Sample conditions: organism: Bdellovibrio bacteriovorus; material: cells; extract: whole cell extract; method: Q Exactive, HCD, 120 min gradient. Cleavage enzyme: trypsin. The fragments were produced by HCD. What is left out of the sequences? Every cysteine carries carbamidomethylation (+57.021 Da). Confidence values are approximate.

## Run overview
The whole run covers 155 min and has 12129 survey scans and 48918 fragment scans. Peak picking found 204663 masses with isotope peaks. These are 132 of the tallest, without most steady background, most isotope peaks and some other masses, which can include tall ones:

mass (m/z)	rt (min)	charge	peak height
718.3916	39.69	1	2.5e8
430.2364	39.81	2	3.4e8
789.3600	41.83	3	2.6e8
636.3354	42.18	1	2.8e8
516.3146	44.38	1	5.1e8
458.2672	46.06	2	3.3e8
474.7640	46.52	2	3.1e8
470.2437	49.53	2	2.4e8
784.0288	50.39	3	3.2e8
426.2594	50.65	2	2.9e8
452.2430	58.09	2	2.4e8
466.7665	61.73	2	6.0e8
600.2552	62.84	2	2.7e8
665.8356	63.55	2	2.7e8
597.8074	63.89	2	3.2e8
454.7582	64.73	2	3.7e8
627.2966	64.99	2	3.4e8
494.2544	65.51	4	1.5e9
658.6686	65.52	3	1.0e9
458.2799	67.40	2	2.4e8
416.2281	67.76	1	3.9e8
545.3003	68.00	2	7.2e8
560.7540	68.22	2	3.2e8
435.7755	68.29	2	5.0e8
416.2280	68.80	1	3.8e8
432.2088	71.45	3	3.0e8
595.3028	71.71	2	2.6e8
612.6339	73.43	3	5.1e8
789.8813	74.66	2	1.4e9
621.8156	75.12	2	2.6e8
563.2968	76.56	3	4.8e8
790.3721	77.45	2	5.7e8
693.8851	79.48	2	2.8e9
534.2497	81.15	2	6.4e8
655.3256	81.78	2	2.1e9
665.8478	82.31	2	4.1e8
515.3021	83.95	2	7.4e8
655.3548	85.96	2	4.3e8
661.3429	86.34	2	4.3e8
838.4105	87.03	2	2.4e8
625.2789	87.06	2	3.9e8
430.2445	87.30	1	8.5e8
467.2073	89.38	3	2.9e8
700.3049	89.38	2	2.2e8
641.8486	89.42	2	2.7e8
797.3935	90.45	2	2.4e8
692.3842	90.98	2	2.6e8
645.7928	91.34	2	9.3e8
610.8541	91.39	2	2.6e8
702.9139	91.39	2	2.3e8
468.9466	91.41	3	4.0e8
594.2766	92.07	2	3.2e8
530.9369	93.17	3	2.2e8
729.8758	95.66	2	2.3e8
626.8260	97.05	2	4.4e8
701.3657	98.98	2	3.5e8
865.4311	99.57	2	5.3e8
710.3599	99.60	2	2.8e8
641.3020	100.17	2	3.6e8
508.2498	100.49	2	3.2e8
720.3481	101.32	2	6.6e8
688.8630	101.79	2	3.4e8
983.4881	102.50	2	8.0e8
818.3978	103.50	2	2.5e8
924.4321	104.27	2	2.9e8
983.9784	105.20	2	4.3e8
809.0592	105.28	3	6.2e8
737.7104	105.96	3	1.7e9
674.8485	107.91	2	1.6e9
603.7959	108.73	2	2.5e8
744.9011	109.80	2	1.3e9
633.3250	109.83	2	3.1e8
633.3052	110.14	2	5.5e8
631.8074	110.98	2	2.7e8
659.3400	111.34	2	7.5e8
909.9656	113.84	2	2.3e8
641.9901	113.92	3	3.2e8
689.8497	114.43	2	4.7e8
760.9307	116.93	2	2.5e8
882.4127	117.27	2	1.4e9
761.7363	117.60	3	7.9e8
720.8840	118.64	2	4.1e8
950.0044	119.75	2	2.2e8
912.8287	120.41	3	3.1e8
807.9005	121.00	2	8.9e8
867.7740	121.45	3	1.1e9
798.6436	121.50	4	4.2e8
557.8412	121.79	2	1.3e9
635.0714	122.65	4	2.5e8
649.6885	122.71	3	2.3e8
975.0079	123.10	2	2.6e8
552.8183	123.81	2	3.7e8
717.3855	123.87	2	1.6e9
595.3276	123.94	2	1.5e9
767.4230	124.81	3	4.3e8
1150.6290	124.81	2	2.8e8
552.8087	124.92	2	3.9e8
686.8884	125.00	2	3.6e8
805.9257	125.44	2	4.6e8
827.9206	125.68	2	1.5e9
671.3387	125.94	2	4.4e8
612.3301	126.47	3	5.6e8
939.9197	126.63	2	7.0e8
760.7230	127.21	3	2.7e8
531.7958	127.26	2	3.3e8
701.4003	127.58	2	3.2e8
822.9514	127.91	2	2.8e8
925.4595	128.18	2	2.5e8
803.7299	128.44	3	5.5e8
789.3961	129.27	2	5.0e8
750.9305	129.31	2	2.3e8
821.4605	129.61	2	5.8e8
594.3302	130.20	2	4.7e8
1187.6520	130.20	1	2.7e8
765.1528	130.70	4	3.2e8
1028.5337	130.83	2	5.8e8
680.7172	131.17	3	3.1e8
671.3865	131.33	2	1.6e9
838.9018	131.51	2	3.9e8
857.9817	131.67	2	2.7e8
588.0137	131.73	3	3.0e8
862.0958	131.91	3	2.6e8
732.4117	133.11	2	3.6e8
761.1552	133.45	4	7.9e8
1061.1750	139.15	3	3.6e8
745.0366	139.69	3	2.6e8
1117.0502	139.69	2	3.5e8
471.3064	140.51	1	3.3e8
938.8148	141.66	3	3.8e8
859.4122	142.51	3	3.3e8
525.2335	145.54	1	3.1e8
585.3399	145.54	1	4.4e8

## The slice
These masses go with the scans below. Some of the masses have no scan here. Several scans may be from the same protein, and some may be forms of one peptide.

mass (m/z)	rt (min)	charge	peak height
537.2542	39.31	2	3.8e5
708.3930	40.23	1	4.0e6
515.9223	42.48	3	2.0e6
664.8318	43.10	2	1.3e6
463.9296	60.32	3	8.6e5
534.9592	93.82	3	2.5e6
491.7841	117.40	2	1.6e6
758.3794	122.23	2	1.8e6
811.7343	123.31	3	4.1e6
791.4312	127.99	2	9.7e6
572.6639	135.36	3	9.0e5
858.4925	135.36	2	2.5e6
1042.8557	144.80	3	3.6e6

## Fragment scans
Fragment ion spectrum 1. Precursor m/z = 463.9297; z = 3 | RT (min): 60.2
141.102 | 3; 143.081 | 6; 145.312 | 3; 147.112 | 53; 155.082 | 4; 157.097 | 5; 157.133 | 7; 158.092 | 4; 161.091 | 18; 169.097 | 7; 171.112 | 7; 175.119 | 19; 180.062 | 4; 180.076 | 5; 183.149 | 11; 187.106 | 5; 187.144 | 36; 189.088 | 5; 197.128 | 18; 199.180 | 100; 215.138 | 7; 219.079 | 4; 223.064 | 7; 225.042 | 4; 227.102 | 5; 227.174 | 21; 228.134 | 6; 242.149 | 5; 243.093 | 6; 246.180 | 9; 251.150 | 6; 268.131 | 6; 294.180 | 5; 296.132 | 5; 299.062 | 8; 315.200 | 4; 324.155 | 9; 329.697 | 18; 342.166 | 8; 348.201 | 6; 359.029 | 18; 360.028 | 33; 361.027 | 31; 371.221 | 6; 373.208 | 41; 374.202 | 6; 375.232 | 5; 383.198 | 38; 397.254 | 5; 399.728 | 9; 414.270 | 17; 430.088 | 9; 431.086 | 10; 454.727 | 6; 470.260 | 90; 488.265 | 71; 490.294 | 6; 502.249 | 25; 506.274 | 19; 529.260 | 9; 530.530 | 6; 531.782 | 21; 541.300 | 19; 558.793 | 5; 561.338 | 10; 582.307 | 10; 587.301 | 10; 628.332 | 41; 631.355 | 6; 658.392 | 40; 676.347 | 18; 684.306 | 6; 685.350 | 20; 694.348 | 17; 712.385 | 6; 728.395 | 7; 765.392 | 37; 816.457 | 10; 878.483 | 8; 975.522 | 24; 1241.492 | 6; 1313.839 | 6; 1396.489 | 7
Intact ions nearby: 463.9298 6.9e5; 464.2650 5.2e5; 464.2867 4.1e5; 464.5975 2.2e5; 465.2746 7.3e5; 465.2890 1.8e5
Putative peptide: LLTSPLHSAPPEK
Est. probability: 99%
From: PAS domain-containing protein (Bd3679, Q6MH77)
Peak labels: internal AP-CO = 141.10, y1 = 147.11, internal TS-CO = 161.09, internal AP = 169.10, y3++ = 187.11, internal LT-CO = 187.14, internal TS = 189.09, internal LT-H2O = 197.13, a2 = 199.18, internal LT = 215.14, internal PE = 227.10, b2 = 227.17, internal LH = 251.15, internal PPE = 324.16, internal PLH = 348.20, y3 = 373.21, y7++ = 383.20, y4 = 470.26, y9++ = 488.27, internal PLHSA = 506.27, y10++ = 531.78, y5 = 541.30, y11++ = 582.31, y6 = 628.33, y7 = 765.39, y8 = 878.48, y9 = 975.52

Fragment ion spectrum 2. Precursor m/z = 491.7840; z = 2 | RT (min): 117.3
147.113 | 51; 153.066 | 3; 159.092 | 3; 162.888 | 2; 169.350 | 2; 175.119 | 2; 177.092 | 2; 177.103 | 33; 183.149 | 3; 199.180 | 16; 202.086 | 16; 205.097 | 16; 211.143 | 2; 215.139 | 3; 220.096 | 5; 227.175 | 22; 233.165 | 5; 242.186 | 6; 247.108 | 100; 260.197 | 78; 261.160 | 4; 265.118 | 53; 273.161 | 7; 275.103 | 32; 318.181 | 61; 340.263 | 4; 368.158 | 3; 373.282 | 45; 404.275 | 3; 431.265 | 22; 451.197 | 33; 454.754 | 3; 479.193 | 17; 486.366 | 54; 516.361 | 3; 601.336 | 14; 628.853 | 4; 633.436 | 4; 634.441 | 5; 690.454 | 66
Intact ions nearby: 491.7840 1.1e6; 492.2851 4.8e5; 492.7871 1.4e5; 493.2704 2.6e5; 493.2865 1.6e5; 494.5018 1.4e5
Putative peptide: EYGFIILK
Est. probability: 98%
From: 2-oxoglutarate-dependent ethylene/succinate-forming enzyme (Bd0452, Q6MQL3)
Peak labels: y1 = 147.11, internal GF-CO = 177.10, internal II-CO = 199.18, internal GF = 205.10, internal II = 227.18, internal FI-CO = 233.17, y2-H2O = 242.19, y2 = 260.20, internal FI = 261.16, a2 = 265.12, b2-H2O = 275.10, internal GFI = 318.18, internal YGF = 368.16, y3 = 373.28, internal GFII = 431.27, b4-H2O = 479.19, y4 = 486.37, y5 = 633.44, y6 = 690.45

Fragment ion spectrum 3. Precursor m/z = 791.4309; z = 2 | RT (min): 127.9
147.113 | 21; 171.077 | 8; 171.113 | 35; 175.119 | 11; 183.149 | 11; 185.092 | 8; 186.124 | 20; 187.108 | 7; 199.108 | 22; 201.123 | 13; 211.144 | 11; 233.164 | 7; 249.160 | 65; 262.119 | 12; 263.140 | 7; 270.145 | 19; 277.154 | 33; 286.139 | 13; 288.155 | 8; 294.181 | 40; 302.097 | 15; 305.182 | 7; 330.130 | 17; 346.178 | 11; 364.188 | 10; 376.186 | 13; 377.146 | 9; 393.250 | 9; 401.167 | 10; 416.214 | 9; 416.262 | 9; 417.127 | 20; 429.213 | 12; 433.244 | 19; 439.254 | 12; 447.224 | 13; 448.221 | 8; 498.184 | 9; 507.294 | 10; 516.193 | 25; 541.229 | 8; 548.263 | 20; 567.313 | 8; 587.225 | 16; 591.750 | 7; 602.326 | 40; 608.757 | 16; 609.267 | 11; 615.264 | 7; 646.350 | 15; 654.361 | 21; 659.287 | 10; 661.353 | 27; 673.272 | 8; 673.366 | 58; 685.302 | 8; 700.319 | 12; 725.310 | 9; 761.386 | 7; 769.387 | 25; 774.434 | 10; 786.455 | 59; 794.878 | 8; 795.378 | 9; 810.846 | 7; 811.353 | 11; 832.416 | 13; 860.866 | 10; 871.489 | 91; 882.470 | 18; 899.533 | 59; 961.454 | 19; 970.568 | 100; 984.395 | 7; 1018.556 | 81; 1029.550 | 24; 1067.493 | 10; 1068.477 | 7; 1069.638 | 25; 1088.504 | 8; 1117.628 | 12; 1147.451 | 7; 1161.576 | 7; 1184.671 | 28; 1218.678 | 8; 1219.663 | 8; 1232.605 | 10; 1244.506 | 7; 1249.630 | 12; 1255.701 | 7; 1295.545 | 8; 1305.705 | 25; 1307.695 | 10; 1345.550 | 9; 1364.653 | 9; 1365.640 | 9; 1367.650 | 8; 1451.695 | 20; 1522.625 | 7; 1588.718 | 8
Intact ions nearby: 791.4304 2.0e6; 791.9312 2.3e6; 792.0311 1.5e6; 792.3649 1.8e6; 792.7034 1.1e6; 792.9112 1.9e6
Putative peptide: YLSTVFPILDQTGK
Est. probability: 99%
From: PAS domain-containing protein (Bd3679, Q6MH77)
Peak labels: y1 = 147.11, y2-H2O = 186.12, y2-NH3 = 187.11, a2 = 249.16, b2 = 277.15, y3-NH3 = 288.16, y3 = 305.18, b3-H2O = 346.18, b3 = 364.19, y4-NH3 = 416.21, y4 = 433.24, internal PILD = 439.25, b4-H2O = 447.22, y5 = 548.26, internal PILDQ = 567.31, y6 = 661.35, y7 = 774.43, y8 = 871.49, y9 = 1018.56, y10 = 1117.63, y11 = 1218.68, y12 = 1305.71

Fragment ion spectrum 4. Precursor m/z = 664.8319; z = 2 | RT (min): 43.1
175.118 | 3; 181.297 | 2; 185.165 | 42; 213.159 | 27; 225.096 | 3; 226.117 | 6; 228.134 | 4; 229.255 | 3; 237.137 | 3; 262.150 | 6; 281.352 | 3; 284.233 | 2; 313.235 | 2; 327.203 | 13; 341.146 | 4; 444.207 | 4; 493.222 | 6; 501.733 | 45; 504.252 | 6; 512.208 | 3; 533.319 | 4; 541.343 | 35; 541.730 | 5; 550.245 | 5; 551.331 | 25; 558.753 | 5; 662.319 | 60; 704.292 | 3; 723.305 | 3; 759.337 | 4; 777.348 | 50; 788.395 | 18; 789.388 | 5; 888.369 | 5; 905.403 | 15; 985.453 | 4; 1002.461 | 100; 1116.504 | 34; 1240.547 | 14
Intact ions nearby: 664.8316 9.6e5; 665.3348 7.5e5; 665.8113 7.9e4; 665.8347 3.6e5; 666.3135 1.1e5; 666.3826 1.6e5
Putative peptide: VINPQDGTNQSR
Est. probability: 99%
From: 2-oxoglutarate-dependent ethylene/succinate-forming enzyme (Bd0452, Q6MQL3)
Peak labels: y1 = 175.12, a2 = 185.17, b2 = 213.16, internal PQ = 226.12, internal IN = 228.13, y2 = 262.15, b3 = 327.20, internal PQD = 341.15, y8-H2O++ = 444.21, y9-NH3++ = 493.22, y9++ = 501.73, y4 = 504.25, y10-NH3++ = 550.25, y10++ = 558.75, y6 = 662.32, y7-H2O = 759.34, y7 = 777.35, y8-NH3 = 888.37, y8 = 905.40, y9 = 1002.46, y10 = 1116.50

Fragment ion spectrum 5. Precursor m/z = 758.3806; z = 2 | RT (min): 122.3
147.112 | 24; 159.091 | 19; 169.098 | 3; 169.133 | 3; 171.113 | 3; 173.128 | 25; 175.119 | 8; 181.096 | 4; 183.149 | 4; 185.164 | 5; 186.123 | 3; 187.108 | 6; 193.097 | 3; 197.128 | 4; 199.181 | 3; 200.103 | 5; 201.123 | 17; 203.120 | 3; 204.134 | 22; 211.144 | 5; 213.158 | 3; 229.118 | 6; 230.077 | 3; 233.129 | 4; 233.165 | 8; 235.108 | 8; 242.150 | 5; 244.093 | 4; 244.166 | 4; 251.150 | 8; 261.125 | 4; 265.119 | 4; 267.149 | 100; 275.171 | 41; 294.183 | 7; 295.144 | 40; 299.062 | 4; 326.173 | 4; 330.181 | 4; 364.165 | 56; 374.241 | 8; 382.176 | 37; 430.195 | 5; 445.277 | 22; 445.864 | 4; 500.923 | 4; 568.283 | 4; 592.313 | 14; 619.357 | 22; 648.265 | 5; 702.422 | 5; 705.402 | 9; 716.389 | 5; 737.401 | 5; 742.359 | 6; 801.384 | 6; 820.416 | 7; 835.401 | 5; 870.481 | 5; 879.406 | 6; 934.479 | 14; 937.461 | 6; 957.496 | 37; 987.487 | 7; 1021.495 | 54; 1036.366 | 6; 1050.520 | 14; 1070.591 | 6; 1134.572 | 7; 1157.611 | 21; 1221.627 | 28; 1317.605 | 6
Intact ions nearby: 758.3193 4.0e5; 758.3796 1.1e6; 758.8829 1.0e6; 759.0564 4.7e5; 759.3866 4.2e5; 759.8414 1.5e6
Putative peptide: FFSISNDLM(ox)AVAGK
Est. probability: 99%
From: PAS domain-containing protein (Bd3679, Q6MH77)
Peak labels: y1 = 147.11, internal AV = 171.11, internal SI-CO = 173.13, y2-H2O = 186.12, y2-NH3 = 187.11, internal SI = 201.12, y2 = 204.13, internal DL = 229.12, internal ND = 230.08, internal FS = 235.11, internal AVA = 242.15, internal LM(ox) = 261.13, a2 = 267.15, y3 = 275.17, b2 = 295.14, b3-H2O = 364.17, y4 = 374.24, b3 = 382.18, internal ISND = 430.20, y5 = 445.28, y6 = 592.31, y7 = 705.40, y8 = 820.42, y9 = 934.48, y10-CH4SO = 957.50, y10 = 1021.50, y11-CH4SO = 1070.59, y11 = 1134.57, y12-CH4SO = 1157.61, y12 = 1221.63

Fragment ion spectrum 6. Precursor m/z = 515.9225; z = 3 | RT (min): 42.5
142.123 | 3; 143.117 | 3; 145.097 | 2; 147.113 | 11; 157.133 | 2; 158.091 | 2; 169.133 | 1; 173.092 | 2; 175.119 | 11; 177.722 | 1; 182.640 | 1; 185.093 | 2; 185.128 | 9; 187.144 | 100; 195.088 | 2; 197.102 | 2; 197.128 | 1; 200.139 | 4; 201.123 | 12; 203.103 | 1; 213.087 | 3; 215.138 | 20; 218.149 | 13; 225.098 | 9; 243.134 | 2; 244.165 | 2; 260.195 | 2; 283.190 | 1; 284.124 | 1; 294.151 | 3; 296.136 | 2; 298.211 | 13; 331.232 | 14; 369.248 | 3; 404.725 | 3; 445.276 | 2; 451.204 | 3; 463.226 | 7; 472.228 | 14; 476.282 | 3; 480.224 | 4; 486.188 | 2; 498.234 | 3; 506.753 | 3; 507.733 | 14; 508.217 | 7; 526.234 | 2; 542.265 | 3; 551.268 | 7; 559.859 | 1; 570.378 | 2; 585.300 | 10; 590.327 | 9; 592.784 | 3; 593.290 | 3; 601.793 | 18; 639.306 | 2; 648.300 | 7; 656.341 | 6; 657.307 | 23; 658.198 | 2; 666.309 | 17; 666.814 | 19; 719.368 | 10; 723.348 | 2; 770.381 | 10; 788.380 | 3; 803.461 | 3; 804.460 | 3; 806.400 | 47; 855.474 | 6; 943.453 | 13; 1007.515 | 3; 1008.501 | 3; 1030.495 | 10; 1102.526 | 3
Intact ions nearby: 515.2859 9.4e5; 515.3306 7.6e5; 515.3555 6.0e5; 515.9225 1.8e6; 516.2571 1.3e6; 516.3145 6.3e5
Putative peptide: TLETASHSENSTLR
Est. probability: 99%
From: 2-oxoglutarate-dependent ethylene/succinate-forming enzyme (Bd0452, Q6MQL3)
Peak labels: internal TA-CO = 145.10, y1-NH3 = 158.09, internal TA = 173.09, y1 = 175.12, a2 = 187.14, internal SH-CO = 197.10, b2-H2O = 197.13, b2 = 215.14, internal SH = 225.10, internal LE = 243.13, internal ASH = 296.14, y8-H2O++ = 463.23, y8++ = 472.23, y4 = 476.28, y10-H2O++ = 542.27, y10++ = 551.27, y5 = 590.33, y11-H2O++ = 592.78, y11-H2O++ iso1 = 593.29, y11++ = 601.79, y12-H2O++ = 657.31, y12++ = 666.31, y12++ iso1 = 666.81, y6 = 719.37, y7-H2O = 788.38, y7 = 806.40, y8 = 943.45, y9 = 1030.50

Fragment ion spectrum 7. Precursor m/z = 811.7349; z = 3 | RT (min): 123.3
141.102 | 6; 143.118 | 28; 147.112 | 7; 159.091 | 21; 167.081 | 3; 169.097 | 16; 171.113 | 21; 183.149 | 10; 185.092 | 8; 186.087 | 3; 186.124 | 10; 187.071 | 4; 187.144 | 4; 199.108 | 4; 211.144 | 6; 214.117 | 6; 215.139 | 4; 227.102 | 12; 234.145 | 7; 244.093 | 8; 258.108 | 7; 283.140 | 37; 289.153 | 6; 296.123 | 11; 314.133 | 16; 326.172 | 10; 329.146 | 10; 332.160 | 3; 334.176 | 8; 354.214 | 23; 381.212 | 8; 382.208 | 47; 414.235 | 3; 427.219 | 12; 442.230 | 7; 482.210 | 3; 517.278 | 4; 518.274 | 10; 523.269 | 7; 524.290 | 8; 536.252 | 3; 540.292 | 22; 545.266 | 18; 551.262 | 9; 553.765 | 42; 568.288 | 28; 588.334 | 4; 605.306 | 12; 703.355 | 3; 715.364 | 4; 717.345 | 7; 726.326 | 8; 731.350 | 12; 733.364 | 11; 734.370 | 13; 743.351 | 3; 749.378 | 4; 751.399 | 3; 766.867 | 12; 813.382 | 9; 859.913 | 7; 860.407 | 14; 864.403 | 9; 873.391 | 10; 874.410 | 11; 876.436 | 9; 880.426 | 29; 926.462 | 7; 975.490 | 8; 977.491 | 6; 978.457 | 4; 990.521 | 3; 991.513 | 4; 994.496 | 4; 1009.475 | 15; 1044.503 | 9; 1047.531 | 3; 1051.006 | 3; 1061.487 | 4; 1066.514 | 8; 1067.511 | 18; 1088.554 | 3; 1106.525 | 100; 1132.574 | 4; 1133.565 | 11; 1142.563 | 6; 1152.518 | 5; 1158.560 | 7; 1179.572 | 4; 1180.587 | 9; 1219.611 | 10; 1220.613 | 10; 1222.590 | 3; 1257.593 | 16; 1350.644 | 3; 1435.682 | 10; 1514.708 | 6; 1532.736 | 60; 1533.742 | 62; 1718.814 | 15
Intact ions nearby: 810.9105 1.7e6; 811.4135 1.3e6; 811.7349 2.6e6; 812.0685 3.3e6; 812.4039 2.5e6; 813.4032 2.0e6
Putative peptide: AVYPANVWPSELPEFQSHFSK
Est. probability: 99%
From: 2-oxoglutarate-dependent ethylene/succinate-forming enzyme (Bd0452, Q6MQL3)
Peak labels: a2 = 143.12, y1 = 147.11, W immonium = 159.09, b2 = 171.11, y2 = 234.15, internal PAN = 283.14, internal PSE-H2O = 296.12, internal PSE = 314.13, internal YPA = 332.16, b3 = 334.18, y3 = 381.21, internal PANV = 382.21, internal PSEL = 427.22, y4 = 518.27, y9++ = 553.77, internal PANVW = 568.29, y5 = 605.31, y6 = 733.36, y13++ = 766.87, y14++ = 859.91, y14++ iso1 = 860.41, y7 = 880.43, y8 = 1009.48, y9 = 1106.53, y10 = 1219.61, y10 iso1 = 1220.61, y12 = 1435.68, y13-H2O = 1514.71, y13 = 1532.74, y13 iso1 = 1533.74, y14 = 1718.81

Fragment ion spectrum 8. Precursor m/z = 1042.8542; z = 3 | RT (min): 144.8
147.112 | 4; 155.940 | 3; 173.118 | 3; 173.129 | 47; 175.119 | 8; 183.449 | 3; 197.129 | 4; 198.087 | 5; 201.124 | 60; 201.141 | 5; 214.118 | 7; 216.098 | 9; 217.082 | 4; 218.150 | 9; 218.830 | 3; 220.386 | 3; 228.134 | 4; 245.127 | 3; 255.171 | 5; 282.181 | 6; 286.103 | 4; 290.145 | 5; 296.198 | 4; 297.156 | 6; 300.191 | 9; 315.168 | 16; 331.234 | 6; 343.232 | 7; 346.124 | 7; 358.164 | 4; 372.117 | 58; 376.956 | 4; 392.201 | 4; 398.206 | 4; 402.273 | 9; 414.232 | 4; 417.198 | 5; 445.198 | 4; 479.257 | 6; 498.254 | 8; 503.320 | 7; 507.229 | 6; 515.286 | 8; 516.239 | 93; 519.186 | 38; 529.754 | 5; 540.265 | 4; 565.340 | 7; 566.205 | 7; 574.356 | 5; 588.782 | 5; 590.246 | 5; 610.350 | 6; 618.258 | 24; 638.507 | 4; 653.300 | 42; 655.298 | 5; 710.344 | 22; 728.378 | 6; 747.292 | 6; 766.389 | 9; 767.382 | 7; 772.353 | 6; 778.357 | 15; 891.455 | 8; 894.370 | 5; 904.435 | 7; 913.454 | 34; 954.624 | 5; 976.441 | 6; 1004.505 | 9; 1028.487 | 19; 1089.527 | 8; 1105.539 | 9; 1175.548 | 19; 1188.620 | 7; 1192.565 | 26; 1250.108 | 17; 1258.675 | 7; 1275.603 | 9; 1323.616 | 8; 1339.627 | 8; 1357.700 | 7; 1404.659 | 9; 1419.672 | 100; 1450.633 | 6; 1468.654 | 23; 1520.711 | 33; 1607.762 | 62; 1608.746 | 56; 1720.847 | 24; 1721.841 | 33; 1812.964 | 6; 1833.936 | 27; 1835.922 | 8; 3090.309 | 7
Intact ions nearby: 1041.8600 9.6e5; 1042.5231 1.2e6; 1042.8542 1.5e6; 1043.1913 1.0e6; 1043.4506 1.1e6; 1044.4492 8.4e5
Putative peptide: SLVNTLGYSEEVLLSTPFFDFIHPEDR picked at isotope +1
Est. probability: 99%
From: PAS domain-containing protein (Bd3679, Q6MH77)
Peak labels: a2 = 173.13, y1 = 175.12, internal NT-H2O = 198.09, b2 = 201.12, internal VN = 214.12, internal NT = 216.10, internal SE = 217.08, internal PF = 245.13, b3-H2O = 282.18, y2 = 290.15, internal VNT-H2O = 297.16, b3 = 300.19, internal VNT = 315.17, internal SEE = 346.12, internal EEV = 358.16, internal PFF = 392.20, b4 = 414.23, b5-NH3 = 498.25, b5 = 515.29, y4 = 516.24, b6-H2O = 610.35, y5 = 653.30, y11++ = 710.34, y6 = 766.39, internal PFFDFI = 767.38, y7 = 913.45, y8 = 1028.49, y9 = 1175.55, b12-NH3 = 1275.60, y24-H2O++ = 1404.66, y11 = 1419.67, y12 = 1520.71, y13 = 1607.76, y14 = 1720.85, y14 iso1 = 1721.84, y15 = 1833.94

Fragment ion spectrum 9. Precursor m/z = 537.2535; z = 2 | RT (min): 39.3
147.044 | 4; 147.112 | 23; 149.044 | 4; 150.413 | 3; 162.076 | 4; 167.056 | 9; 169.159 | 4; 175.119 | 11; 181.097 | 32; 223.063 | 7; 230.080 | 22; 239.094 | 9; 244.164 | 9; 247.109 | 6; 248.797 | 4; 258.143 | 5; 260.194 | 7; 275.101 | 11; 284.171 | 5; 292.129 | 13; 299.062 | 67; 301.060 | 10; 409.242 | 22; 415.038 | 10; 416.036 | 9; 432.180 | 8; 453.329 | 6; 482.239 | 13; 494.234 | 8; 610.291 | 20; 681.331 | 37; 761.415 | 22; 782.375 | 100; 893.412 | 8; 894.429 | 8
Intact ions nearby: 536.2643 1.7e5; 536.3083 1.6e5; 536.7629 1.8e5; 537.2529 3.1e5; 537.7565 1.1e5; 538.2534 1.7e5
Putative peptide: YQTAQGSYR
Est. probability: 99%
From: PAS domain-containing protein (Bd3679, Q6MH77)
Peak labels: y1 = 175.12, b2-NH3 = 275.10, b2 = 292.13, y4 = 482.24, y5 = 610.29, y6 = 681.33, y7 = 782.38, y8-NH3 = 893.41

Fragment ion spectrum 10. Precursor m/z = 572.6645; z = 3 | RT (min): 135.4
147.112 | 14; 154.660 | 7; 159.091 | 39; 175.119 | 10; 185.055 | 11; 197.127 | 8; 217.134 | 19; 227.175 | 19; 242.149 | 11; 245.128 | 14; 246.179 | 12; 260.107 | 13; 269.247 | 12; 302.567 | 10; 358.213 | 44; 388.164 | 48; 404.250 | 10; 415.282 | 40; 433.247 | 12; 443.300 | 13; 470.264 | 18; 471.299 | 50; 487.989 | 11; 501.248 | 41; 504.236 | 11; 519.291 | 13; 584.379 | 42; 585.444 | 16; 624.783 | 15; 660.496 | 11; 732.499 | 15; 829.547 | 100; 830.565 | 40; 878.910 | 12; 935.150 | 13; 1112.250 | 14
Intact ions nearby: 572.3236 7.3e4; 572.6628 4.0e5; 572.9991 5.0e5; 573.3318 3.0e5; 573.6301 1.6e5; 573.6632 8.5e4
Putative peptide: MQQILDSAPFLLIVK
Est. probability: 99%
From: PAS domain-containing protein (Bd3679, Q6MH77)
Peak labels: y1 = 147.11, y2 = 246.18, b2 = 260.11, internal PFL = 358.21, b3 = 388.16, y7++ = 415.28, internal PFLL = 471.30, b4 = 501.25, internal PFLLI = 584.38, y5 = 585.44, y6 = 732.50, y7 = 829.55

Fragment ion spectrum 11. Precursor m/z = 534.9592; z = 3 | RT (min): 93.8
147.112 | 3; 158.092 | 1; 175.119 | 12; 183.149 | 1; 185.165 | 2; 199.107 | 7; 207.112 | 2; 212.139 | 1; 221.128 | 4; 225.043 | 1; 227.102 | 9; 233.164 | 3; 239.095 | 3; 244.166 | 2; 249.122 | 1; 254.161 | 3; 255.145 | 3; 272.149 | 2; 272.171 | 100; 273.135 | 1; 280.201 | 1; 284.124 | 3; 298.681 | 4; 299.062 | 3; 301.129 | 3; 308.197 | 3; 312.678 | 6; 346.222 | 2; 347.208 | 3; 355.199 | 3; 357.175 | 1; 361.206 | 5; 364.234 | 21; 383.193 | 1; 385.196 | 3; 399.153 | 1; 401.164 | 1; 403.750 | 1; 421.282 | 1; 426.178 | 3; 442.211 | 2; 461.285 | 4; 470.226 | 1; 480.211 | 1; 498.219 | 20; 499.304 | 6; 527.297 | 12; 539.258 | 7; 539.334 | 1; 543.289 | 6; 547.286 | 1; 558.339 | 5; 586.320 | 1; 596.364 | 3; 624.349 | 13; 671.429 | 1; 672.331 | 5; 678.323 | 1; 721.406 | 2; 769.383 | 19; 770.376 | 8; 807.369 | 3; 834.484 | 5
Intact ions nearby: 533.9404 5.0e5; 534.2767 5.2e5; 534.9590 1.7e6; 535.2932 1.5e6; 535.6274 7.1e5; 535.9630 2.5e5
Putative peptide: LLHYPPIPEGVDPR
Est. probability: 99%
From: 2-oxoglutarate-dependent ethylene/succinate-forming enzyme (Bd0452, Q6MQL3)
Peak labels: y1-NH3 = 158.09, y1 = 175.12, internal PE-CO = 199.11, internal PE = 227.10, y2-H2O = 254.16, y2-NH3 = 255.15, y5++ = 272.15, y2 = 272.17, internal HY-CO = 273.14, internal PEG = 284.12, internal HY = 301.13, internal PPI = 308.20, b5++ = 312.68, b3-H2O = 346.22, b6++ = 361.21, b3 = 364.23, internal PEGV = 383.19, y7++ = 385.20, internal EGVD = 401.16, internal PEGVD = 498.22, a4 = 499.30, b4 = 527.30, y5 = 543.29, b5 = 624.35, y6 = 672.33, b6 = 721.41, y7 = 769.38, b7 = 834.48

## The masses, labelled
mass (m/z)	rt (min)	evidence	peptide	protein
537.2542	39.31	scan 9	YQTAQGSYR	PAS domain-containing protein (Q6MH77)
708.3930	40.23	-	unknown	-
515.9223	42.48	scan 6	TLETASHSENSTLR	2-oxoglutarate-dependent ethylene/succinate-forming enzyme (Q6MQL3)
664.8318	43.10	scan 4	VINPQDGTNQSR	2-oxoglutarate-dependent ethylene/succinate-forming enzyme (Q6MQL3)
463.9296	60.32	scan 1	LLTSPLHSAPPEK	PAS domain-containing protein (Q6MH77)
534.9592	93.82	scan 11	LLHYPPIPEGVDPR	2-oxoglutarate-dependent ethylene/succinate-forming enzyme (Q6MQL3)
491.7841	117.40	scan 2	EYGFIILK	2-oxoglutarate-dependent ethylene/succinate-forming enzyme (Q6MQL3)
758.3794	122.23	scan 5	FFSISNDLM(ox)AVAGK	PAS domain-containing protein (Q6MH77)
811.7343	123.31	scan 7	AVYPANVWPSELPEFQSHFSK	2-oxoglutarate-dependent ethylene/succinate-forming enzyme (Q6MQL3)
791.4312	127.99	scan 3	YLSTVFPILDQTGK	PAS domain-containing protein (Q6MH77)
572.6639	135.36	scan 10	MQQILDSAPFLLIVK	PAS domain-containing protein (Q6MH77)
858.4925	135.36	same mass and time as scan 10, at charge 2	MQQILDSAPFLLIVK	PAS domain-containing protein (Q6MH77)
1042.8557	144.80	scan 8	SLVNTLGYSEEVLLSTPFFDFIHPEDR picked at isotope +1	PAS domain-containing protein (Q6MH77)

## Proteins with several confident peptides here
- Scans 1, 3, 5, 8, 9 and 10: 6 peptides of PAS domain-containing protein (Bd3679, Q6MH77). These scans cover residues 106-119, 129-155, 178-186, 218-232, 263-275 and 301-314 of its 326 residues.
- Scans 2, 4, 6, 7 and 11: 5 peptides of 2-oxoglutarate-dependent ethylene/succinate-forming enzyme (Bd0452, Q6MQL3). These scans cover residues 3-16, 47-54, 129-149, 189-202 and 268-279 of its 327 residues.